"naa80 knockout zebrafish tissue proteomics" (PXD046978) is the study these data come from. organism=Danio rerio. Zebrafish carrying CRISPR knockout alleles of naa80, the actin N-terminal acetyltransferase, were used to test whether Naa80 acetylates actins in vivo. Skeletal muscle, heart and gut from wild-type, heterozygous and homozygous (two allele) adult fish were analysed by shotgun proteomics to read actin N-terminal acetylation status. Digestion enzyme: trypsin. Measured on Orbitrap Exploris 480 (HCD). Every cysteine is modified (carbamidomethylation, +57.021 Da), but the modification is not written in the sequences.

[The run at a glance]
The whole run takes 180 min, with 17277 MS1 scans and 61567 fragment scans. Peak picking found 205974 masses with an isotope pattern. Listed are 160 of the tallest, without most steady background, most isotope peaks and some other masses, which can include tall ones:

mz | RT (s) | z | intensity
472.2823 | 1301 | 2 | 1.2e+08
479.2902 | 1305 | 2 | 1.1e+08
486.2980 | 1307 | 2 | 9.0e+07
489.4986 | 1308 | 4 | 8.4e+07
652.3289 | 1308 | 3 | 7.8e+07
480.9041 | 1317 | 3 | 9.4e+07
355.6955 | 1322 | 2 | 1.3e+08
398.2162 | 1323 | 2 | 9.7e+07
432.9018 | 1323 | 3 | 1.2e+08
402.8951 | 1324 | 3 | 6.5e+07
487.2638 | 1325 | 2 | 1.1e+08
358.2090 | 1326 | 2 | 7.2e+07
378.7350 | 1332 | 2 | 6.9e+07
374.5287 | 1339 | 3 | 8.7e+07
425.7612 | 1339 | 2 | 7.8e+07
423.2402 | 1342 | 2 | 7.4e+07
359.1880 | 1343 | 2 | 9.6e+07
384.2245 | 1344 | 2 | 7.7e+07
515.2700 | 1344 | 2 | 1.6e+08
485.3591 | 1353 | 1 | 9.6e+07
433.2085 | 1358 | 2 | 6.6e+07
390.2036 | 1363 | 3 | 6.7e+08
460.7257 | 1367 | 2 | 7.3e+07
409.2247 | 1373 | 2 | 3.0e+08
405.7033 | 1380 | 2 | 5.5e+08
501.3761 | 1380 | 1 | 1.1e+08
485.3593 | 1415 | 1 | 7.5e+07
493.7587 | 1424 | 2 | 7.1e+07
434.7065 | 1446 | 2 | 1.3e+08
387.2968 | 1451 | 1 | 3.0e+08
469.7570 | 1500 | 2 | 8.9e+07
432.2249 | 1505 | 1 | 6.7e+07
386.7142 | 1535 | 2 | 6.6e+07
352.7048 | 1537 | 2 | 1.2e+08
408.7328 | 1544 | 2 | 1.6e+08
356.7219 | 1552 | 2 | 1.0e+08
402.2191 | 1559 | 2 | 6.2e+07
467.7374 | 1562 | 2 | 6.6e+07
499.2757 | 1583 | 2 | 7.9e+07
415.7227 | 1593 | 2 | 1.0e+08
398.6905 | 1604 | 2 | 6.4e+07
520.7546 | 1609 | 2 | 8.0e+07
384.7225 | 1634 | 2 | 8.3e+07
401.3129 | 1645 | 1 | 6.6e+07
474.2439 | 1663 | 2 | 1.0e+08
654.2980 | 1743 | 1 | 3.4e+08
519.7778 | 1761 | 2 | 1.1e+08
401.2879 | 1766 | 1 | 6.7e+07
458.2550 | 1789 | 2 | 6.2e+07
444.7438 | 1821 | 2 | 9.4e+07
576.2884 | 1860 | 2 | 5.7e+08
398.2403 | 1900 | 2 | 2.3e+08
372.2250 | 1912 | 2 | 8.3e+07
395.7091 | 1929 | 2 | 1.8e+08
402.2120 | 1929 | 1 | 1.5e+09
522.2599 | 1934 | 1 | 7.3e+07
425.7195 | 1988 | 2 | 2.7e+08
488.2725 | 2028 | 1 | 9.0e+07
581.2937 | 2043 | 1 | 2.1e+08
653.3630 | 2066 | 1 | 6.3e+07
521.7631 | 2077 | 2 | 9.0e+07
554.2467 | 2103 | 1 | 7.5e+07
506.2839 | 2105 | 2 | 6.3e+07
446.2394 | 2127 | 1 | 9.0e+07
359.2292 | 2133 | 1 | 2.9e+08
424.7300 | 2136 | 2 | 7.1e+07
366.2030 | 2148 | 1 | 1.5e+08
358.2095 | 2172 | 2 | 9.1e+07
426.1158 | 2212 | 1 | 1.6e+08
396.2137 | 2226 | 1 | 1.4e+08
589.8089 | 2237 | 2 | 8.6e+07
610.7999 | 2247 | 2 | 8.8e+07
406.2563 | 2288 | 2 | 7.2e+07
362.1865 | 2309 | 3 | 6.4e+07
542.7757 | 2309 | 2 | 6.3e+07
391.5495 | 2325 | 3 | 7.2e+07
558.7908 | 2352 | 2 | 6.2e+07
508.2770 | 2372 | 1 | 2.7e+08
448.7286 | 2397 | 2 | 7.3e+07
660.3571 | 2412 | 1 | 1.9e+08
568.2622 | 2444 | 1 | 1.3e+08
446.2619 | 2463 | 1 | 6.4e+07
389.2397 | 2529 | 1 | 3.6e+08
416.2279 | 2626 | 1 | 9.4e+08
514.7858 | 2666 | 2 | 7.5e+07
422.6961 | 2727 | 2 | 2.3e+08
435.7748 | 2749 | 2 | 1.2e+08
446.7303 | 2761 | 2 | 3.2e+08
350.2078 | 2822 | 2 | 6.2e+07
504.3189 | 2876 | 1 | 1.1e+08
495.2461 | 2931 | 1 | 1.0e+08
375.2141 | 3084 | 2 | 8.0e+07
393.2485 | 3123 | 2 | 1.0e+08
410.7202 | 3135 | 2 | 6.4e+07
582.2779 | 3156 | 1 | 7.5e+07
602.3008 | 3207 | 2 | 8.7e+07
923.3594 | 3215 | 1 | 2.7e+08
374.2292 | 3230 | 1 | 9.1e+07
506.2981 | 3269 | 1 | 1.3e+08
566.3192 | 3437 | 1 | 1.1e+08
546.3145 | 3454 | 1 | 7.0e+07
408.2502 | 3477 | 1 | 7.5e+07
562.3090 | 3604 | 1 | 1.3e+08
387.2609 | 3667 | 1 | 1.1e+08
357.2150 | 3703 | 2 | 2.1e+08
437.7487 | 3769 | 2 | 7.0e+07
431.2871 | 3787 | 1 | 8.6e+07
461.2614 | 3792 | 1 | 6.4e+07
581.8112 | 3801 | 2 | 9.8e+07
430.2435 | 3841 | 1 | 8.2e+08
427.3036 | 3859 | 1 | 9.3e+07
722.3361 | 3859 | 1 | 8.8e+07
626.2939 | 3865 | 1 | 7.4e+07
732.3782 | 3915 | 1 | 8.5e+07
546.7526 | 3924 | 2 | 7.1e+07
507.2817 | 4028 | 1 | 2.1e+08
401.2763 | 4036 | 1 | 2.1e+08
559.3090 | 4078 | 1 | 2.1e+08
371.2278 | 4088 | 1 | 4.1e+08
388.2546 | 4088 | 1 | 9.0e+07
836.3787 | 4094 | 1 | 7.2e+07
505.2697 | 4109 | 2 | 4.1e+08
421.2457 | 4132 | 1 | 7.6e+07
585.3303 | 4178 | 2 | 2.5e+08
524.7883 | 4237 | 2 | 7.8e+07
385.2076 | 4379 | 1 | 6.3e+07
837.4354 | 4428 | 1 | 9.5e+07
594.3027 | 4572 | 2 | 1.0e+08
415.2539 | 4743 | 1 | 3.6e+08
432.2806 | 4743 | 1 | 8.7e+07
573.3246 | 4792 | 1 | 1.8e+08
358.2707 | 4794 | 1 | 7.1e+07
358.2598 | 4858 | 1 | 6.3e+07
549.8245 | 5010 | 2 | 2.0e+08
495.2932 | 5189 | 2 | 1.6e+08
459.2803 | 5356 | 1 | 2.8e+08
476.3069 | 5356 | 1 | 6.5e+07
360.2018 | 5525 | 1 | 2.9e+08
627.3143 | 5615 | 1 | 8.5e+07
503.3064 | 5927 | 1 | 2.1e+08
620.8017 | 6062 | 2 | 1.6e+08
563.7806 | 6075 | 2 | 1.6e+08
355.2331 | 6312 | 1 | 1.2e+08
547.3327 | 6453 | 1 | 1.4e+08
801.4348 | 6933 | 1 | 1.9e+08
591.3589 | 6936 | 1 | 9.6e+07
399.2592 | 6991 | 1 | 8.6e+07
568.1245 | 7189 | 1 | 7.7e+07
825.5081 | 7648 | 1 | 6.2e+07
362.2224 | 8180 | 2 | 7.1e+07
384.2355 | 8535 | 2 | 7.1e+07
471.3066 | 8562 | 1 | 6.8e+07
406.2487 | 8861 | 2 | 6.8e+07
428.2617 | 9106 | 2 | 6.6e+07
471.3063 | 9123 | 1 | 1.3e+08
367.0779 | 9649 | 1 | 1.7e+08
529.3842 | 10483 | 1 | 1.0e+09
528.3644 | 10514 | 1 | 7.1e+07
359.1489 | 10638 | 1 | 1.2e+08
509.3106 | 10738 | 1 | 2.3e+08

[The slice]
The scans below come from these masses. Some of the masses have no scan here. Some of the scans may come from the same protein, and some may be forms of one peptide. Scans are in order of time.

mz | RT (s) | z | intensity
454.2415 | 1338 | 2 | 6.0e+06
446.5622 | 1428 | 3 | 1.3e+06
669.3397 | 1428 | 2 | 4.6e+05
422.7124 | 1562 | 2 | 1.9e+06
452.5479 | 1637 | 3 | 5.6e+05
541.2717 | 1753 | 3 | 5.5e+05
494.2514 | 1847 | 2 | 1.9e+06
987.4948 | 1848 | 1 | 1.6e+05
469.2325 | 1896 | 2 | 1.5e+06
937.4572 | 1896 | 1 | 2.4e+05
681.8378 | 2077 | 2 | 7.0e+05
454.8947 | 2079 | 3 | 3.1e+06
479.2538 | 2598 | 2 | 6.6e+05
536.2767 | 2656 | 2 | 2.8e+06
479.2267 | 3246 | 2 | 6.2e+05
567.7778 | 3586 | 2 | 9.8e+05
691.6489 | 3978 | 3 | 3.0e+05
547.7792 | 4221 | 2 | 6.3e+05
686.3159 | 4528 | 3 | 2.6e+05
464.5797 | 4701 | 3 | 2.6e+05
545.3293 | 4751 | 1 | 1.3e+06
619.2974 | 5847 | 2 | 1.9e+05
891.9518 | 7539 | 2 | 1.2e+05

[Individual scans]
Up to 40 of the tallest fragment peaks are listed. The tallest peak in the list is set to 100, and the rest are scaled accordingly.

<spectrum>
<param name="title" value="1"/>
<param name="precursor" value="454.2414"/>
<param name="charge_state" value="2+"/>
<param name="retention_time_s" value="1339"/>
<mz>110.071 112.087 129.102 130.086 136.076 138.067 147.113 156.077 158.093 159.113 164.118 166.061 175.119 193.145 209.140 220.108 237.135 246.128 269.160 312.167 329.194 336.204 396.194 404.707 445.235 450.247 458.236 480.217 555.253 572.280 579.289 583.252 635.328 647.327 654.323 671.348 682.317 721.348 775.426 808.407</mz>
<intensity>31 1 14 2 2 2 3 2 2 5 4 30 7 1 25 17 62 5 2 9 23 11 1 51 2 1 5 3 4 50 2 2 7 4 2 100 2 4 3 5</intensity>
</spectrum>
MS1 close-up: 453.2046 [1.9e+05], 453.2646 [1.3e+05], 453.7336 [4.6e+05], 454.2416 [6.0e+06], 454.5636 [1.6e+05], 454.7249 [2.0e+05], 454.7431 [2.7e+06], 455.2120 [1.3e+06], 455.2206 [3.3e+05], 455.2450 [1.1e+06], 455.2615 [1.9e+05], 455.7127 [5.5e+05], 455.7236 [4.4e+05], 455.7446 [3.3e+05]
Assigned peaks: 175.119 y1+ +R, 329.194 y3+ +PG, 458.236 y4+ +E, 572.280 y5+ +N, 671.348 y6+ +V, 808.407 y7+ +H, 404.707 y7++, 237.135 b2+ +VH, 336.204 b3+ +V, 450.247 b4+ +N, 579.289 b5+ +E, 158.093 y1-NH3+, 312.167 y3-NH3+, 555.253 y5-NH3+, 654.323 y6-NH3+, 396.194 y7-NH3++, 209.140 a2+, 445.235 precursor-H2O++, 110.071 Imm-H, 112.087 Imm-R-NH3
Peptide call: VHVNEPGR [firm]

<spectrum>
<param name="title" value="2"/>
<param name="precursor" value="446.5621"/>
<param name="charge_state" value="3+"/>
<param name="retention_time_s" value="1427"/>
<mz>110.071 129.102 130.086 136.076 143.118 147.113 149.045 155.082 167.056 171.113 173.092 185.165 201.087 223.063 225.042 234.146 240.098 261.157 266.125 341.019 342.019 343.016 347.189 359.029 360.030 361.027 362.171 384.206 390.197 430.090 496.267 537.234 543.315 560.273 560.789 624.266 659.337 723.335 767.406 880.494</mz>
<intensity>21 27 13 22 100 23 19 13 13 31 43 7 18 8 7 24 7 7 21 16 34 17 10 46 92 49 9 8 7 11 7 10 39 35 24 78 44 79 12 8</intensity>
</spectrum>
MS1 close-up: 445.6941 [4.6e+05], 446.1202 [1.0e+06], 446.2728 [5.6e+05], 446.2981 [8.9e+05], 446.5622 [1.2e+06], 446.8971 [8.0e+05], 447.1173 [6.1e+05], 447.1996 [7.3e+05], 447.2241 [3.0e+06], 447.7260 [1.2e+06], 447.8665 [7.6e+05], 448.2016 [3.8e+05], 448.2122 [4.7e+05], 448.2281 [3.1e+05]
Assigned peaks: 147.113 y1+ +K, 347.189 y3+ +AE, 543.315 y5+ +PV, 767.406 y7+ +SH, 384.206 y7++, 880.494 y8+ +L, 201.087 b2+ +AE, 129.102 y1-H2O+, 130.086 y1-NH3+, 496.267 y9-H2O++, 560.789 y10-NH3++, 173.092 a2+, 110.071 Imm-H
Peptide call: AEQELSHPVAEK [firm]

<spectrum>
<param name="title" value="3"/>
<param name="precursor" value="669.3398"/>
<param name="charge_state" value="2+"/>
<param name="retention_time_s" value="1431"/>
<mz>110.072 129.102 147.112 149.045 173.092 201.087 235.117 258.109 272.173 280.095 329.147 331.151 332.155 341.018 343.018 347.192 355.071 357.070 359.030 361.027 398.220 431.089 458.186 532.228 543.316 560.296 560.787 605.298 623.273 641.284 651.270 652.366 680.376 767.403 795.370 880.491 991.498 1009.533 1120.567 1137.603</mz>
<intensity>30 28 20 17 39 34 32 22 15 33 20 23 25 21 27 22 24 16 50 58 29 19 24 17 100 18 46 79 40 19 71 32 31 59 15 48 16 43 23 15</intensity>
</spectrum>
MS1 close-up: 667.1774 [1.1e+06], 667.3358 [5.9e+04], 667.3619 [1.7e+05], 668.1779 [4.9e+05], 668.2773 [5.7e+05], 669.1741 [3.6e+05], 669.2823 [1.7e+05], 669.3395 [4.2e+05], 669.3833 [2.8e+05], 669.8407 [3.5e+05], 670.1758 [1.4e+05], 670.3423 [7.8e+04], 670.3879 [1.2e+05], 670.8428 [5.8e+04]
Same neutral mass as scan 2, at another charge and at about the same time. The peaks in common include scan 2's b2+, y1+, y3+, y5+, y7+ and y8+.
Assigned peaks: 147.112 y1+ +K, 347.192 y3+ +AE, 543.316 y5+ +PV, 680.376 y6+ +H, 767.403 y7+ +S, 880.491 y8+ +L, 1009.533 y9+ +E, 1137.603 y10+ +Q, 201.087 b2+ +AE, 329.147 b3+ +Q, 458.186 b4+ +E, 795.370 b7+ +LSH, 991.498 b9+ +PV, 129.102 y1-H2O+, 1120.567 y10-NH3+, 560.296 y10-H2O++, 560.787 y10-NH3++, 641.284 b6-NH3+, 173.092 a2+, 235.117 int. HP, 258.109 int. EQ, 110.072 Imm-H
Peptide call: AEQELSHPVAEK [firm]

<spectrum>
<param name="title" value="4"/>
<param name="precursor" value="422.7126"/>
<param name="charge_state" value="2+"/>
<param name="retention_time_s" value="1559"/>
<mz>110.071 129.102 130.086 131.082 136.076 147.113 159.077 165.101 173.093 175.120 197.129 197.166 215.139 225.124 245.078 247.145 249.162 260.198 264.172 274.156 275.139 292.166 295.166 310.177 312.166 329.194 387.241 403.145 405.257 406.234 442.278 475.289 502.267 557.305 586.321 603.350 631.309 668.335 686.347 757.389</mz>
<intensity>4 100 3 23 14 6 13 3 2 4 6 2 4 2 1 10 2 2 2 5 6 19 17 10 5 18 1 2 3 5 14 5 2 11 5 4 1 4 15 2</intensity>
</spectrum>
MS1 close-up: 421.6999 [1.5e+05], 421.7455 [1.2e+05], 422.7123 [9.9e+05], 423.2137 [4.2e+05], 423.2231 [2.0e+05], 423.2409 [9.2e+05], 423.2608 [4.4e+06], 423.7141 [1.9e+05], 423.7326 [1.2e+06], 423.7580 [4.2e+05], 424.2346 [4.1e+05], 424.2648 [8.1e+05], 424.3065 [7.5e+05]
Assigned peaks: 175.120 y1+ +R, 329.194 y3+ +PG, 442.278 y4+ +I, 557.305 y5+ +D, 686.347 y6+ +E, 757.389 y7+ +A, 159.077 b2+ +SA, 403.145 b4+ +ED, 312.166 y3-NH3+, 668.335 y6-H2O+, 131.082 a2+
Peptide call: SAEDIPGR [firm]

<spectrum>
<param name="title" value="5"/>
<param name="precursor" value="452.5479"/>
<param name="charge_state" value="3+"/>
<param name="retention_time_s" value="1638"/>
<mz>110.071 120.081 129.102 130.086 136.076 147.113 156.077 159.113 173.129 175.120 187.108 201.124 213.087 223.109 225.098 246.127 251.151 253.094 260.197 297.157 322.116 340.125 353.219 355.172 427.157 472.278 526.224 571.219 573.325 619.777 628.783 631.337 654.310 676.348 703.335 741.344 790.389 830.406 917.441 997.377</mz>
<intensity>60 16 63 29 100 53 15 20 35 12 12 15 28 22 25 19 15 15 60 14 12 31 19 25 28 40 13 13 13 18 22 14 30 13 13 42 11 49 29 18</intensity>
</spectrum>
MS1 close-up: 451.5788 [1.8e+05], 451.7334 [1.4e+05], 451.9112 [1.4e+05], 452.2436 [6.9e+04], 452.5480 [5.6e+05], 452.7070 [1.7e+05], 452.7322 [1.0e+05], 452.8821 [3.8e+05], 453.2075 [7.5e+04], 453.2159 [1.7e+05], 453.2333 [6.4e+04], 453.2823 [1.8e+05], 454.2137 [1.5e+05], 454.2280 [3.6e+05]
Assigned peaks: 147.113 y1+ +K, 260.197 y2+ +L, 472.278 y4+ +PD, 573.325 y5+ +T, 830.406 y7+ +PC, 917.441 y8+ +S, 628.783 y11++ +SDH, 187.108 b2+ +VS, 526.224 b5+ +DHS, 129.102 y1-H2O+, 130.086 y1-NH3+, 619.777 y11-H2O++, 159.113 a2+, 322.116 int. SDH-H2O, 340.125 int. SDH, 427.157 int. SDHS, 571.219 int. PCTPD, 110.071 Imm-H
Peptide call: VSDHSPCTPDLK [firm]

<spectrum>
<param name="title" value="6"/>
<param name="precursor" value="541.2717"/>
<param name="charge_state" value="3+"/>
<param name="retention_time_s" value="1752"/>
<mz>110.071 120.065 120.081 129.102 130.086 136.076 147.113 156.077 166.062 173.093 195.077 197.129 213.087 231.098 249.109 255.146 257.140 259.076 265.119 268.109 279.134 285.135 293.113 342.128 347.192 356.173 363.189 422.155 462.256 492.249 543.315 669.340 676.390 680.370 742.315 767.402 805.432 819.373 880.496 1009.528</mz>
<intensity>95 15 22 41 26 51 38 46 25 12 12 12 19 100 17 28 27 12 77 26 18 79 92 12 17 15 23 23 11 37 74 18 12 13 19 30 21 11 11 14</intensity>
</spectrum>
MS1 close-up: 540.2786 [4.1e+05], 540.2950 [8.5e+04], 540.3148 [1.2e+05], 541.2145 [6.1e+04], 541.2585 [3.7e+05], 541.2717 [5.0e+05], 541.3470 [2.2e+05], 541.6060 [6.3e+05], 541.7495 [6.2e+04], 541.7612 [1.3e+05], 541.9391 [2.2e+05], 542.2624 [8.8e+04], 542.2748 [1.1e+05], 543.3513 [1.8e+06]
Against scan 3, this peptide measures about 284.13 Da heavier. The peaks in common include that scan's y1+, y3+, y5+, y6+, y7+, y8+ and y9+. Moved by the same mass: scan 3's b4+ to 742.315 (b6+ here).
Assigned peaks: 147.113 y1+ +K, 347.192 y3+ +AE, 543.315 y5+ +PV, 680.370 y6+ +H, 767.402 y7+ +S, 880.496 y8+ +L, 1009.528 y9+ +E, 669.340 y12++ +AEQ, 492.249 y13+++ +H, 285.135 b2+ +FH, 356.173 b3+ +A, 742.315 b6+ +EQE, 129.102 y1-H2O+, 130.086 y1-NH3+, 257.140 a2+, 110.071 Imm-H, 120.081 Imm-F
Peptide call: FHAEQELSHPVAEK [firm]

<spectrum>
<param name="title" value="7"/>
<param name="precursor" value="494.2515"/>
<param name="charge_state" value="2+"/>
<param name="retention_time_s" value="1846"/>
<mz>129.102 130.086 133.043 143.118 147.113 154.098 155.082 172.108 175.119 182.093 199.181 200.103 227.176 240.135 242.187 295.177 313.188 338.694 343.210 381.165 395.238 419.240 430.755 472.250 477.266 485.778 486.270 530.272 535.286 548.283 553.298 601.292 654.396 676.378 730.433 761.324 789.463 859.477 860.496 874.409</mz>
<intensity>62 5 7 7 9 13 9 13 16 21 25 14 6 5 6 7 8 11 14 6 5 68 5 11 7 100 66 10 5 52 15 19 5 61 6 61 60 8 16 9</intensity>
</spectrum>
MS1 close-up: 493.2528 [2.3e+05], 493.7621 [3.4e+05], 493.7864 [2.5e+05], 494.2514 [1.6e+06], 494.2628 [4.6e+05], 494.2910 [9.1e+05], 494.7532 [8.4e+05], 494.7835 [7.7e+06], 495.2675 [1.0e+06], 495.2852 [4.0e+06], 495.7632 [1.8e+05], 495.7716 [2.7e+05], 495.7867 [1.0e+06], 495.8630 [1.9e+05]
Assigned peaks: 175.119 y1+ +R, 343.210 y3+ +PA, 472.250 y4+ +E, 601.292 y5+ +E, 761.324 y6+ +C, 381.165 y6++, 874.409 y7+ +L, 227.176 b2+ +LL, 199.181 a2+, 133.043 Imm-C(cam)
Peptide call: LLCEEPAR [firm]

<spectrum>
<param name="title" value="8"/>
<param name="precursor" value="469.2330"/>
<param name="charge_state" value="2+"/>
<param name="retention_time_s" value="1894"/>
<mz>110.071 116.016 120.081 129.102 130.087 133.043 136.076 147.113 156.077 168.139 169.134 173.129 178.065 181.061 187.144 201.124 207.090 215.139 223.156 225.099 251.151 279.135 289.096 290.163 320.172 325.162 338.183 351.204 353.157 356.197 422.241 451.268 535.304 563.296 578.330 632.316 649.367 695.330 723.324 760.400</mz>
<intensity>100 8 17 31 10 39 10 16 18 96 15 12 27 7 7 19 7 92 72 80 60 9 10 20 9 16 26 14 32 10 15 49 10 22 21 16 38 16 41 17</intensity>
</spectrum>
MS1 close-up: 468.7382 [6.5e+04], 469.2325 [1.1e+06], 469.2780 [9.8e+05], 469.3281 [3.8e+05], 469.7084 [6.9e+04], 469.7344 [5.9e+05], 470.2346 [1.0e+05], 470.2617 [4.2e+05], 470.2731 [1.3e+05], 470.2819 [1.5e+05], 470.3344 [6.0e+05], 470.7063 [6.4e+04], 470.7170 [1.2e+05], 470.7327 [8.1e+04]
Assigned peaks: 147.113 y1+ +K, 351.204 y3+ +GF, 422.241 y4+ +A, 578.330 y6+ +GV, 649.367 y7+ +A, 289.096 b2+ +CQ, 129.102 y1-H2O+, 130.087 y1-NH3+, 760.400 y8-NH3+, 133.043 a1+, 120.081 Imm-F
Peptide call: CQAGVAGFK [firm]

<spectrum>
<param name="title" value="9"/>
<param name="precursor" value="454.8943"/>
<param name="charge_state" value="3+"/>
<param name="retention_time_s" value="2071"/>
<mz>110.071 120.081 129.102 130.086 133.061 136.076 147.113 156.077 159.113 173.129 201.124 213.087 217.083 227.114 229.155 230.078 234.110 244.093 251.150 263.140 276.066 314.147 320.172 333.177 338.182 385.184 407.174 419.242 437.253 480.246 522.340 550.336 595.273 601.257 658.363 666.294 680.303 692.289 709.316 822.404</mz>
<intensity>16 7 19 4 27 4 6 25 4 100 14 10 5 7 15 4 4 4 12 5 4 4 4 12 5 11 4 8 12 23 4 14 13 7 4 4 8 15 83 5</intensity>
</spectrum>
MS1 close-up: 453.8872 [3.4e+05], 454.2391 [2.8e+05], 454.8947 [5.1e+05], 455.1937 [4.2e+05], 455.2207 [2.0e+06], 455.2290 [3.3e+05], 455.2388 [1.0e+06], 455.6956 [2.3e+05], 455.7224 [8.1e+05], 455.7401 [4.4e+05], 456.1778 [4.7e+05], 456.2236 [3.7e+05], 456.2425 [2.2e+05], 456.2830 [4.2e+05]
Assigned peaks: 156.077 y1+ +H, 227.114 y2+ +A, 314.147 y3+ +S, 385.184 y4+ +A, 601.257 y6+ +SE, 407.174 y8++ +PD, 251.150 b2+ +IH, 338.182 b3+ +S, 437.253 b4+ +V, 550.336 b5+ +L, 320.172 b3-H2O+, 419.242 b4-H2O+, 522.340 a5+, 110.071 Imm-H
Peptide call: IHSVLPDSEASAH [firm]

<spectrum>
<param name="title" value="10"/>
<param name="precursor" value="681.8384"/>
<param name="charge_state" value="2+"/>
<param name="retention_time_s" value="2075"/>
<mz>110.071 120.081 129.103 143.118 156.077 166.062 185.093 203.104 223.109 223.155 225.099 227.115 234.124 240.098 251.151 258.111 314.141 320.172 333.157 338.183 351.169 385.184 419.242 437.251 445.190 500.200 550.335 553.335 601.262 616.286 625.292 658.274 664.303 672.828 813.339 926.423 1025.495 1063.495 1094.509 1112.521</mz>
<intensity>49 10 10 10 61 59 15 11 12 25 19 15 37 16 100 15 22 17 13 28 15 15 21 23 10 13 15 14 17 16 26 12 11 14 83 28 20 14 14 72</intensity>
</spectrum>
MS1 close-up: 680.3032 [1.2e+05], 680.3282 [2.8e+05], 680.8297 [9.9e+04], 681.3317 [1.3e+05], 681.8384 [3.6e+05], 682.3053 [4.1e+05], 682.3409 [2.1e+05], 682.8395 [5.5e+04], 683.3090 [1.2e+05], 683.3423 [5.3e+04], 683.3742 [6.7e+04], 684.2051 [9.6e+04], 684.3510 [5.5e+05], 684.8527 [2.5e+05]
Same neutral mass as scan 9, in a different charge state and at about the same time. Shared peaks include scan 9's b2+, b3+, b4+, b5+, y1+, y2+, y4+ and y6+.
Assigned peaks: 156.077 y1+ +H, 227.115 y2+ +A, 385.184 y4+ +AS, 601.262 y6+ +SE, 813.339 y8+ +PD, 926.423 y9+ +L, 1025.495 y10+ +V, 1112.521 y11+ +S, 625.292 y12++ +H, 251.151 b2+ +IH, 338.183 b3+ +S, 437.251 b4+ +V, 550.335 b5+ +L, 1094.509 y11-H2O+, 616.286 y12-H2O++, 320.172 b3-H2O+, 419.242 b4-H2O+, 223.155 a2+, 672.828 precursor-H2O++, 225.099 int. HS, 500.200 int. PDSEA, 110.071 Imm-H
Peptide call: IHSVLPDSEASAH [firm]

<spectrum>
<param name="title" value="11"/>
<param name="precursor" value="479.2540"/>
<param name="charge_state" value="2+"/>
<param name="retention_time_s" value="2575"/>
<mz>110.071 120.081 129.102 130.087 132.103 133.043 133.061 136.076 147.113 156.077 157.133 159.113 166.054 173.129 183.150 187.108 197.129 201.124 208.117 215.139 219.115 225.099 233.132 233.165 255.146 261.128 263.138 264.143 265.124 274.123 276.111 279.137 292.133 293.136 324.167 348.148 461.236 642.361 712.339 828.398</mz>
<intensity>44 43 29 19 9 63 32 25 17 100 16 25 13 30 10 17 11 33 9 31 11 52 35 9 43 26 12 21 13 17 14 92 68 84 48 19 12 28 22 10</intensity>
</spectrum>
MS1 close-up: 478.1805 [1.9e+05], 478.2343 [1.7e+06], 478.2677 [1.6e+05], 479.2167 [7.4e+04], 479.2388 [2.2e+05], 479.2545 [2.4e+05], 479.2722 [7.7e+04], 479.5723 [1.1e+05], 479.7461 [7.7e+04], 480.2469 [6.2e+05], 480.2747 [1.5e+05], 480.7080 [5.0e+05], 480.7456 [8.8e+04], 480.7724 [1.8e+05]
Assigned peaks: none
Peptide call: unknown

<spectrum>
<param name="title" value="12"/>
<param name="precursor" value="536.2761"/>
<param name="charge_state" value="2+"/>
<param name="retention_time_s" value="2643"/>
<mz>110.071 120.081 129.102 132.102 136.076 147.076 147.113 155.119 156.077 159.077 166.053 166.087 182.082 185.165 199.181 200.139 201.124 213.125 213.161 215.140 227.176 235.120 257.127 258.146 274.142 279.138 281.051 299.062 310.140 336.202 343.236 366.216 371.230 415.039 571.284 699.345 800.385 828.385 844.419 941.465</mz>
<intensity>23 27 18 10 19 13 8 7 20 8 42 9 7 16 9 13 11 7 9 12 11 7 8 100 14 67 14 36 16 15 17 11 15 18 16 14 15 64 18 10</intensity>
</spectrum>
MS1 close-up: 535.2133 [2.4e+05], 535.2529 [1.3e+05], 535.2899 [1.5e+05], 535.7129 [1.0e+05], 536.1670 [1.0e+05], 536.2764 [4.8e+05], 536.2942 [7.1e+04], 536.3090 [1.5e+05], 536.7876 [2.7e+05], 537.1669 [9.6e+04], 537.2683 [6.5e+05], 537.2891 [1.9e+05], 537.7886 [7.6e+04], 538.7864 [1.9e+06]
Assigned peaks: 844.419 y8+, 200.139 a2+
Peptide call: NLSAEDIPGR [tentative]

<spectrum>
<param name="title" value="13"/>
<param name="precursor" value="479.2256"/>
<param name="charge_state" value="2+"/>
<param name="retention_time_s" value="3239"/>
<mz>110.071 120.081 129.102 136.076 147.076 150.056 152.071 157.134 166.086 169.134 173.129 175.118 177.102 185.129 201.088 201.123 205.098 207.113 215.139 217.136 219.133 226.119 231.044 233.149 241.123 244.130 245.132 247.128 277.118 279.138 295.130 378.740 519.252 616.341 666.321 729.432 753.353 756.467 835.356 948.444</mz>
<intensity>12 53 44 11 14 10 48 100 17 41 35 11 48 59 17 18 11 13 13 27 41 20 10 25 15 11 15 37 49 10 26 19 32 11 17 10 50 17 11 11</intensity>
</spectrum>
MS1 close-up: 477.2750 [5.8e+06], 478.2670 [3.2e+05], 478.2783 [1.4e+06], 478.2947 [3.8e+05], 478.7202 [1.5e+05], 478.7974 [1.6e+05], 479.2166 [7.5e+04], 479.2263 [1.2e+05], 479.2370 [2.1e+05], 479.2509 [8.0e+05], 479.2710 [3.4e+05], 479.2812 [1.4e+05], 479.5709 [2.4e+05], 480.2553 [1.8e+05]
Assigned peaks: 175.118 y1+ +R, 519.252 y5+, 666.321 y6+ +F, 753.353 y7+ +S, 205.098 b2+ +GF, 177.102 a2+, 120.081 Imm-F
Peptide call: GFSFSDAAR [firm]

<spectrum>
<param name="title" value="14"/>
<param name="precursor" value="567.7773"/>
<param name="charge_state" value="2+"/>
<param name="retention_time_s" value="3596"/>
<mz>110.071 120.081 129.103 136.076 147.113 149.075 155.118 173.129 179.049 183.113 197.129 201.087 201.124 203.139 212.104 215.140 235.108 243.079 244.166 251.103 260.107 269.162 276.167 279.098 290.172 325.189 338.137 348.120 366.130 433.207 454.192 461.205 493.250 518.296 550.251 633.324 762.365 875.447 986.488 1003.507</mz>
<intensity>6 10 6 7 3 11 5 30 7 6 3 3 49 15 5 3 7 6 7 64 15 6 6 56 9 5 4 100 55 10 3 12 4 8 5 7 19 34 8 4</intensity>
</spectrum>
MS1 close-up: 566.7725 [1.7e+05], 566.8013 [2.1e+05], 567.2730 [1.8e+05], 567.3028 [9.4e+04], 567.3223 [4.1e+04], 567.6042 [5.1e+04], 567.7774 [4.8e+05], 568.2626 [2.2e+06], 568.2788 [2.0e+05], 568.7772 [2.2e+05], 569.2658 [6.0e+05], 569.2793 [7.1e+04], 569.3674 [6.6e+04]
Assigned peaks: 276.167 y2+ +TR, 518.296 y4+ +LE, 633.324 y5+ +D, 762.365 y6+ +E, 875.447 y7+ +I, 1003.507 y8+ +Q, 260.107 b2+ +MQ, 986.488 y8-NH3+, 493.250 y8-H2O++, 243.079 b2-NH3+
Peptide call: MQIEDLETR [firm]

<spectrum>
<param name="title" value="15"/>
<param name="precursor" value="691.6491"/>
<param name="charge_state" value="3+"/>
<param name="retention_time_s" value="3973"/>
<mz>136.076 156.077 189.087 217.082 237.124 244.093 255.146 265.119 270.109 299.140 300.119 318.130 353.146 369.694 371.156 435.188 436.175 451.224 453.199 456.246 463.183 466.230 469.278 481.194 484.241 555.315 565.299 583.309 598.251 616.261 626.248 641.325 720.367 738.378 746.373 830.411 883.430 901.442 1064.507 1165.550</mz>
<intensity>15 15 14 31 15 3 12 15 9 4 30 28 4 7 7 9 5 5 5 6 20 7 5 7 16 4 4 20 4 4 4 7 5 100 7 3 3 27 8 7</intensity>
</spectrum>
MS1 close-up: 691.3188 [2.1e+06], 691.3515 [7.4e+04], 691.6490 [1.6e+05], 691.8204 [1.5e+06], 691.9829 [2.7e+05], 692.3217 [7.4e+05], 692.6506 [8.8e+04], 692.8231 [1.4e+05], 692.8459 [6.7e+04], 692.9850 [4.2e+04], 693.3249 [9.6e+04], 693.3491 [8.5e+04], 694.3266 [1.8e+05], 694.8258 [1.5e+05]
Assigned peaks: 830.411 y7+, 244.093 b3+ +AGD, 555.315 y5-H2O+
Peptide call: AGDIDM(ox)VVSDHSPCTPDLK [tentative]

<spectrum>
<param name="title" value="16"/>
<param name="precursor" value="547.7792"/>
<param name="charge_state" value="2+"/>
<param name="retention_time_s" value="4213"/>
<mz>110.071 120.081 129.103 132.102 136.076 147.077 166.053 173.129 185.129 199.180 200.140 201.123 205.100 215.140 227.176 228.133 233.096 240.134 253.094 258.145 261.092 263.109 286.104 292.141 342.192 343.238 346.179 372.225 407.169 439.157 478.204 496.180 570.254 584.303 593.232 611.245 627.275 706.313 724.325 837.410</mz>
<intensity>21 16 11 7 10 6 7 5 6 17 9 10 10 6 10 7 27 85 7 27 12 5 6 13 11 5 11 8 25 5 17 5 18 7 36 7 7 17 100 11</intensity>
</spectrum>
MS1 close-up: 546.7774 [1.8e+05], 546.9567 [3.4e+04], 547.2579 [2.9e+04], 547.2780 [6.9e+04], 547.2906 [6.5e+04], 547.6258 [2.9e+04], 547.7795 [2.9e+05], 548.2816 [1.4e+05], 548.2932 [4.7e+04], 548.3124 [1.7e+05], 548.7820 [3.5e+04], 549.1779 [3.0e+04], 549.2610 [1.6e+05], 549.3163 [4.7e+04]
Assigned peaks: 132.102 y1+ +L, 570.254 y5+, 627.275 y6+ +G, 724.325 y7+ +P, 837.410 y8+ +I, 258.145 b3+ +GSL, 706.313 y7-H2O+, 240.134 b3-H2O+, 173.129 int. SL-CO, 199.180 int. LI-CO, 201.123 int. SL, 227.176 int. LI, 253.094 int. HD, 292.141 int. PGH, 407.169 int. PGHD, 439.157 int. HDAD, 478.204 int. PGHDA, 593.232 int. PGHDAD, 110.071 Imm-H
Peptide call: GSLIPGHDADL [firm]

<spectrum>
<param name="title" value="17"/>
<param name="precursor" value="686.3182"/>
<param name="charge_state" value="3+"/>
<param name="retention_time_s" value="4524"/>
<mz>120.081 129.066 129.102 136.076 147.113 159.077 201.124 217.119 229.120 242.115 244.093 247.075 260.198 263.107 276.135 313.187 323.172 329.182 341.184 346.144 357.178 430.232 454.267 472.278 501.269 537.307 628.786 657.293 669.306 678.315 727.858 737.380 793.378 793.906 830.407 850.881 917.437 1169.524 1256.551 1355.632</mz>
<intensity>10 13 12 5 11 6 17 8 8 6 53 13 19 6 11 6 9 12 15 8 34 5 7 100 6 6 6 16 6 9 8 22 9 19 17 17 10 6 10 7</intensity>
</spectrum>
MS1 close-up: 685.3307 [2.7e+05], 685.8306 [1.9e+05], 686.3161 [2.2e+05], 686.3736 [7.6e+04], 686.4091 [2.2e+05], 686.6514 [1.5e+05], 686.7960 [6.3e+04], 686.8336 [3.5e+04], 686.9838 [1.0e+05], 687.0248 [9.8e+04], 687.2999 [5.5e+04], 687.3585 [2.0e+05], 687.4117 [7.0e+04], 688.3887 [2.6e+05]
Relative to scan 5, the neutral mass is about 701.31 Da heavier. Shared peaks include scan 5's y1+, y2+, y4+, y7+, y8+ and y11++.
Assigned peaks: 147.113 y1+ +K, 260.198 y2+ +L, 472.278 y4+ +PD, 830.407 y7+ +PCT, 917.437 y8+ +S, 1169.524 y10+ +DH, 1256.551 y11+ +S, 628.786 y11++, 1355.632 y12+ +V, 678.315 y12++, 727.858 y13++ +V, 793.378 y14++ +M, 850.881 y15++ +D, 129.066 b2+ +AG, 244.093 b3+ +D, 357.178 b4+ +I, 129.102 y1-H2O+, 454.267 y4-H2O+, 669.306 y12-H2O++, 329.182 a4+, 201.124 int. DI-CO, 229.120 int. DI, 247.075 int. DM, 346.144 int. DMV
Peptide call: AGDIDMVVSDHSPCTPDLK [firm]

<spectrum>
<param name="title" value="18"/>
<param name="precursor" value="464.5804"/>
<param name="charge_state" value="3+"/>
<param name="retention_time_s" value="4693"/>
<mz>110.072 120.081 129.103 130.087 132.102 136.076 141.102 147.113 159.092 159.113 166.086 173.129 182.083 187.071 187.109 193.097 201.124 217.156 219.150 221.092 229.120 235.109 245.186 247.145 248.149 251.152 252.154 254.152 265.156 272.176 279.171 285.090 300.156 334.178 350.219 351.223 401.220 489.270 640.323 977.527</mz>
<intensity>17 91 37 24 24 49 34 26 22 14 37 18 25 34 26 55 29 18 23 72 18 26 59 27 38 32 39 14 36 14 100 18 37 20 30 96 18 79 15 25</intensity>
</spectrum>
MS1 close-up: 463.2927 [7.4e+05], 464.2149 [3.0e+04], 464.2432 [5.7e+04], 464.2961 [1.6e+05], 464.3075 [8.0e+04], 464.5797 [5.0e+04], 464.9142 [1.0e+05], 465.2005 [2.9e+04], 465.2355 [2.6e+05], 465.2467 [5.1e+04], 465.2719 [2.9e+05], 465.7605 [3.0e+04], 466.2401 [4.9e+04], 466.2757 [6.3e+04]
Assigned peaks: 147.113 y1+ +K, 977.527 y8+, 489.270 y8++, 129.103 y1-H2O+, 130.087 y1-NH3+, 272.176 a2+, 120.081 Imm-F, 159.092 Imm-W
Peptide call: IWDPEKEFTVK [tentative]

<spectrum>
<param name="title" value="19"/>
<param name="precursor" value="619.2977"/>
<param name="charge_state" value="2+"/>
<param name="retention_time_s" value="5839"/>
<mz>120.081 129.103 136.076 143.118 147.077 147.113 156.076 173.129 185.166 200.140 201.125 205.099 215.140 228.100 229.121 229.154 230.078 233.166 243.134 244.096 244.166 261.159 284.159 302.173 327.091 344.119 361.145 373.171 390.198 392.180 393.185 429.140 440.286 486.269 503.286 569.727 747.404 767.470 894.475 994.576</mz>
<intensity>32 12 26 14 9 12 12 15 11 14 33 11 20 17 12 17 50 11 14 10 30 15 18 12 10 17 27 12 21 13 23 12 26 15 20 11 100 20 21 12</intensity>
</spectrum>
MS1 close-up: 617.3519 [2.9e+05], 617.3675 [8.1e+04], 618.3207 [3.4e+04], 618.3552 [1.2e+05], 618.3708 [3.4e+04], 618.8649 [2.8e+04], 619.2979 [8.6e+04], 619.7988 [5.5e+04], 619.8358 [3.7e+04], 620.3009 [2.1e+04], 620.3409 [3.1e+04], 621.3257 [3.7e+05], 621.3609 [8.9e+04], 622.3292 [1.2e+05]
Assigned peaks: 147.113 y1+ +K, 390.198 y3+ +QD, 503.286 y4+ +I, 747.404 y6+ +PF, 894.475 y7+ +F, 230.078 b2+ +DN, 344.119 b3+ +N, 129.103 y1-H2O+, 373.171 y3-NH3+, 327.091 b3-NH3+, 486.269 int. PFIQ, 120.081 Imm-F
Peptide call: DNNFPFIQDK [firm]

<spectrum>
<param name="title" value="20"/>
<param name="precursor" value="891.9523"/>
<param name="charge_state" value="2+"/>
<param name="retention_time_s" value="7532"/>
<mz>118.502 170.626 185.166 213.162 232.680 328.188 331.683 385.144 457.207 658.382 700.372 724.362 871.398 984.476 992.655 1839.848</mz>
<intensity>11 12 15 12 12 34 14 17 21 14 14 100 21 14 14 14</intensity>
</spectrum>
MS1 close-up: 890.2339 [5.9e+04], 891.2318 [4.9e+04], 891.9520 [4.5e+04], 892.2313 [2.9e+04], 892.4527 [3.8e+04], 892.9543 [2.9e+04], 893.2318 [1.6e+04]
Assigned peaks: 457.207 y4+, 724.362 y7+ +PGI, 871.398 y8+ +M(ox), 984.476 y9+ +I, 213.162 b2+ +VL, 328.188 b3+ +D, 185.166 a2+
Peptide call: VLDVGDSLIM(ox)PGIVDSH [good]

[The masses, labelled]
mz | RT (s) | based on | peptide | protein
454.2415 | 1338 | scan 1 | VHVNEPGR | allantoinase (A0AB13ABT0)
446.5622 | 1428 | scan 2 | AEQELSHPVAEK | allantoinase (A0AB13ABT0)
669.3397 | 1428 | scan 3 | AEQELSHPVAEK | allantoinase (A0AB13ABT0)
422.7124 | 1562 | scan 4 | SAEDIPGR | allantoinase (A0AB13ABT0)
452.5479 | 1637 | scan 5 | VSDHSPCTPDLK | allantoinase (A0AB13ABT0)
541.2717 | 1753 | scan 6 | FHAEQELSHPVAEK | allantoinase (A0AB13ABT0)
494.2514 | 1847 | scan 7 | LLCEEPAR | allantoinase (A0AB13ABT0)
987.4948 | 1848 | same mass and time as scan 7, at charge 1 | LLCEEPAR | allantoinase (A0AB13ABT0)
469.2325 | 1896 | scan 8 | CQAGVAGFK | allantoinase (A0AB13ABT0)
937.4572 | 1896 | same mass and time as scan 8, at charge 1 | CQAGVAGFK | allantoinase (A0AB13ABT0)
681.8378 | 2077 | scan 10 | IHSVLPDSEASAH | allantoinase (A0AB13ABT0)
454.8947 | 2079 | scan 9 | IHSVLPDSEASAH | allantoinase (A0AB13ABT0)
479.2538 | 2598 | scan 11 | unknown | -
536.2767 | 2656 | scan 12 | NLSAEDIPGR (uncertain) | allantoinase (A0AB13ABT0), if the peptide is right
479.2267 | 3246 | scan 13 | GFSFSDAAR | allantoinase (A0AB13ABT0)
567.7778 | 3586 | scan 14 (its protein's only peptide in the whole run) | MQIEDLETR | ndufa13 (rests on one peptide)
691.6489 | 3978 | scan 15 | AGDIDM(ox)VVSDHSPCTPDLK (uncertain) | allantoinase (A0AB13ABT0), if the peptide is right
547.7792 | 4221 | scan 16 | GSLIPGHDADL | allantoinase (A0AB13ABT0)
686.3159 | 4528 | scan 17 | AGDIDMVVSDHSPCTPDLK | allantoinase (A0AB13ABT0)
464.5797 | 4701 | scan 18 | IWDPEKEFTVK (only a guess) | allantoinase (A0AB13ABT0), if the peptide is right
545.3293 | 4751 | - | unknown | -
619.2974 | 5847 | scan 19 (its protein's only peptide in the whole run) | DNNFPFIQDK | lgals2a (rests on one peptide)
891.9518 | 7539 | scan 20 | VLDVGDSLIM(ox)PGIVDSH | allantoinase (A0AB13ABT0)

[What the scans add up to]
- Scans 1, 2, 3, 4, 5, 6, 7, 8, 9, 10, 13, 16, 17 and 20: 12 peptides of allantoinase (zgc:103559, A0AB13ABT0). These scans cover residues 33-45, 50-74, 145-153, 188-201, 273-280, 305-323, 355-371 and 380-390 of its 459 residues. Scans 12, 15 and 18 may belong here too.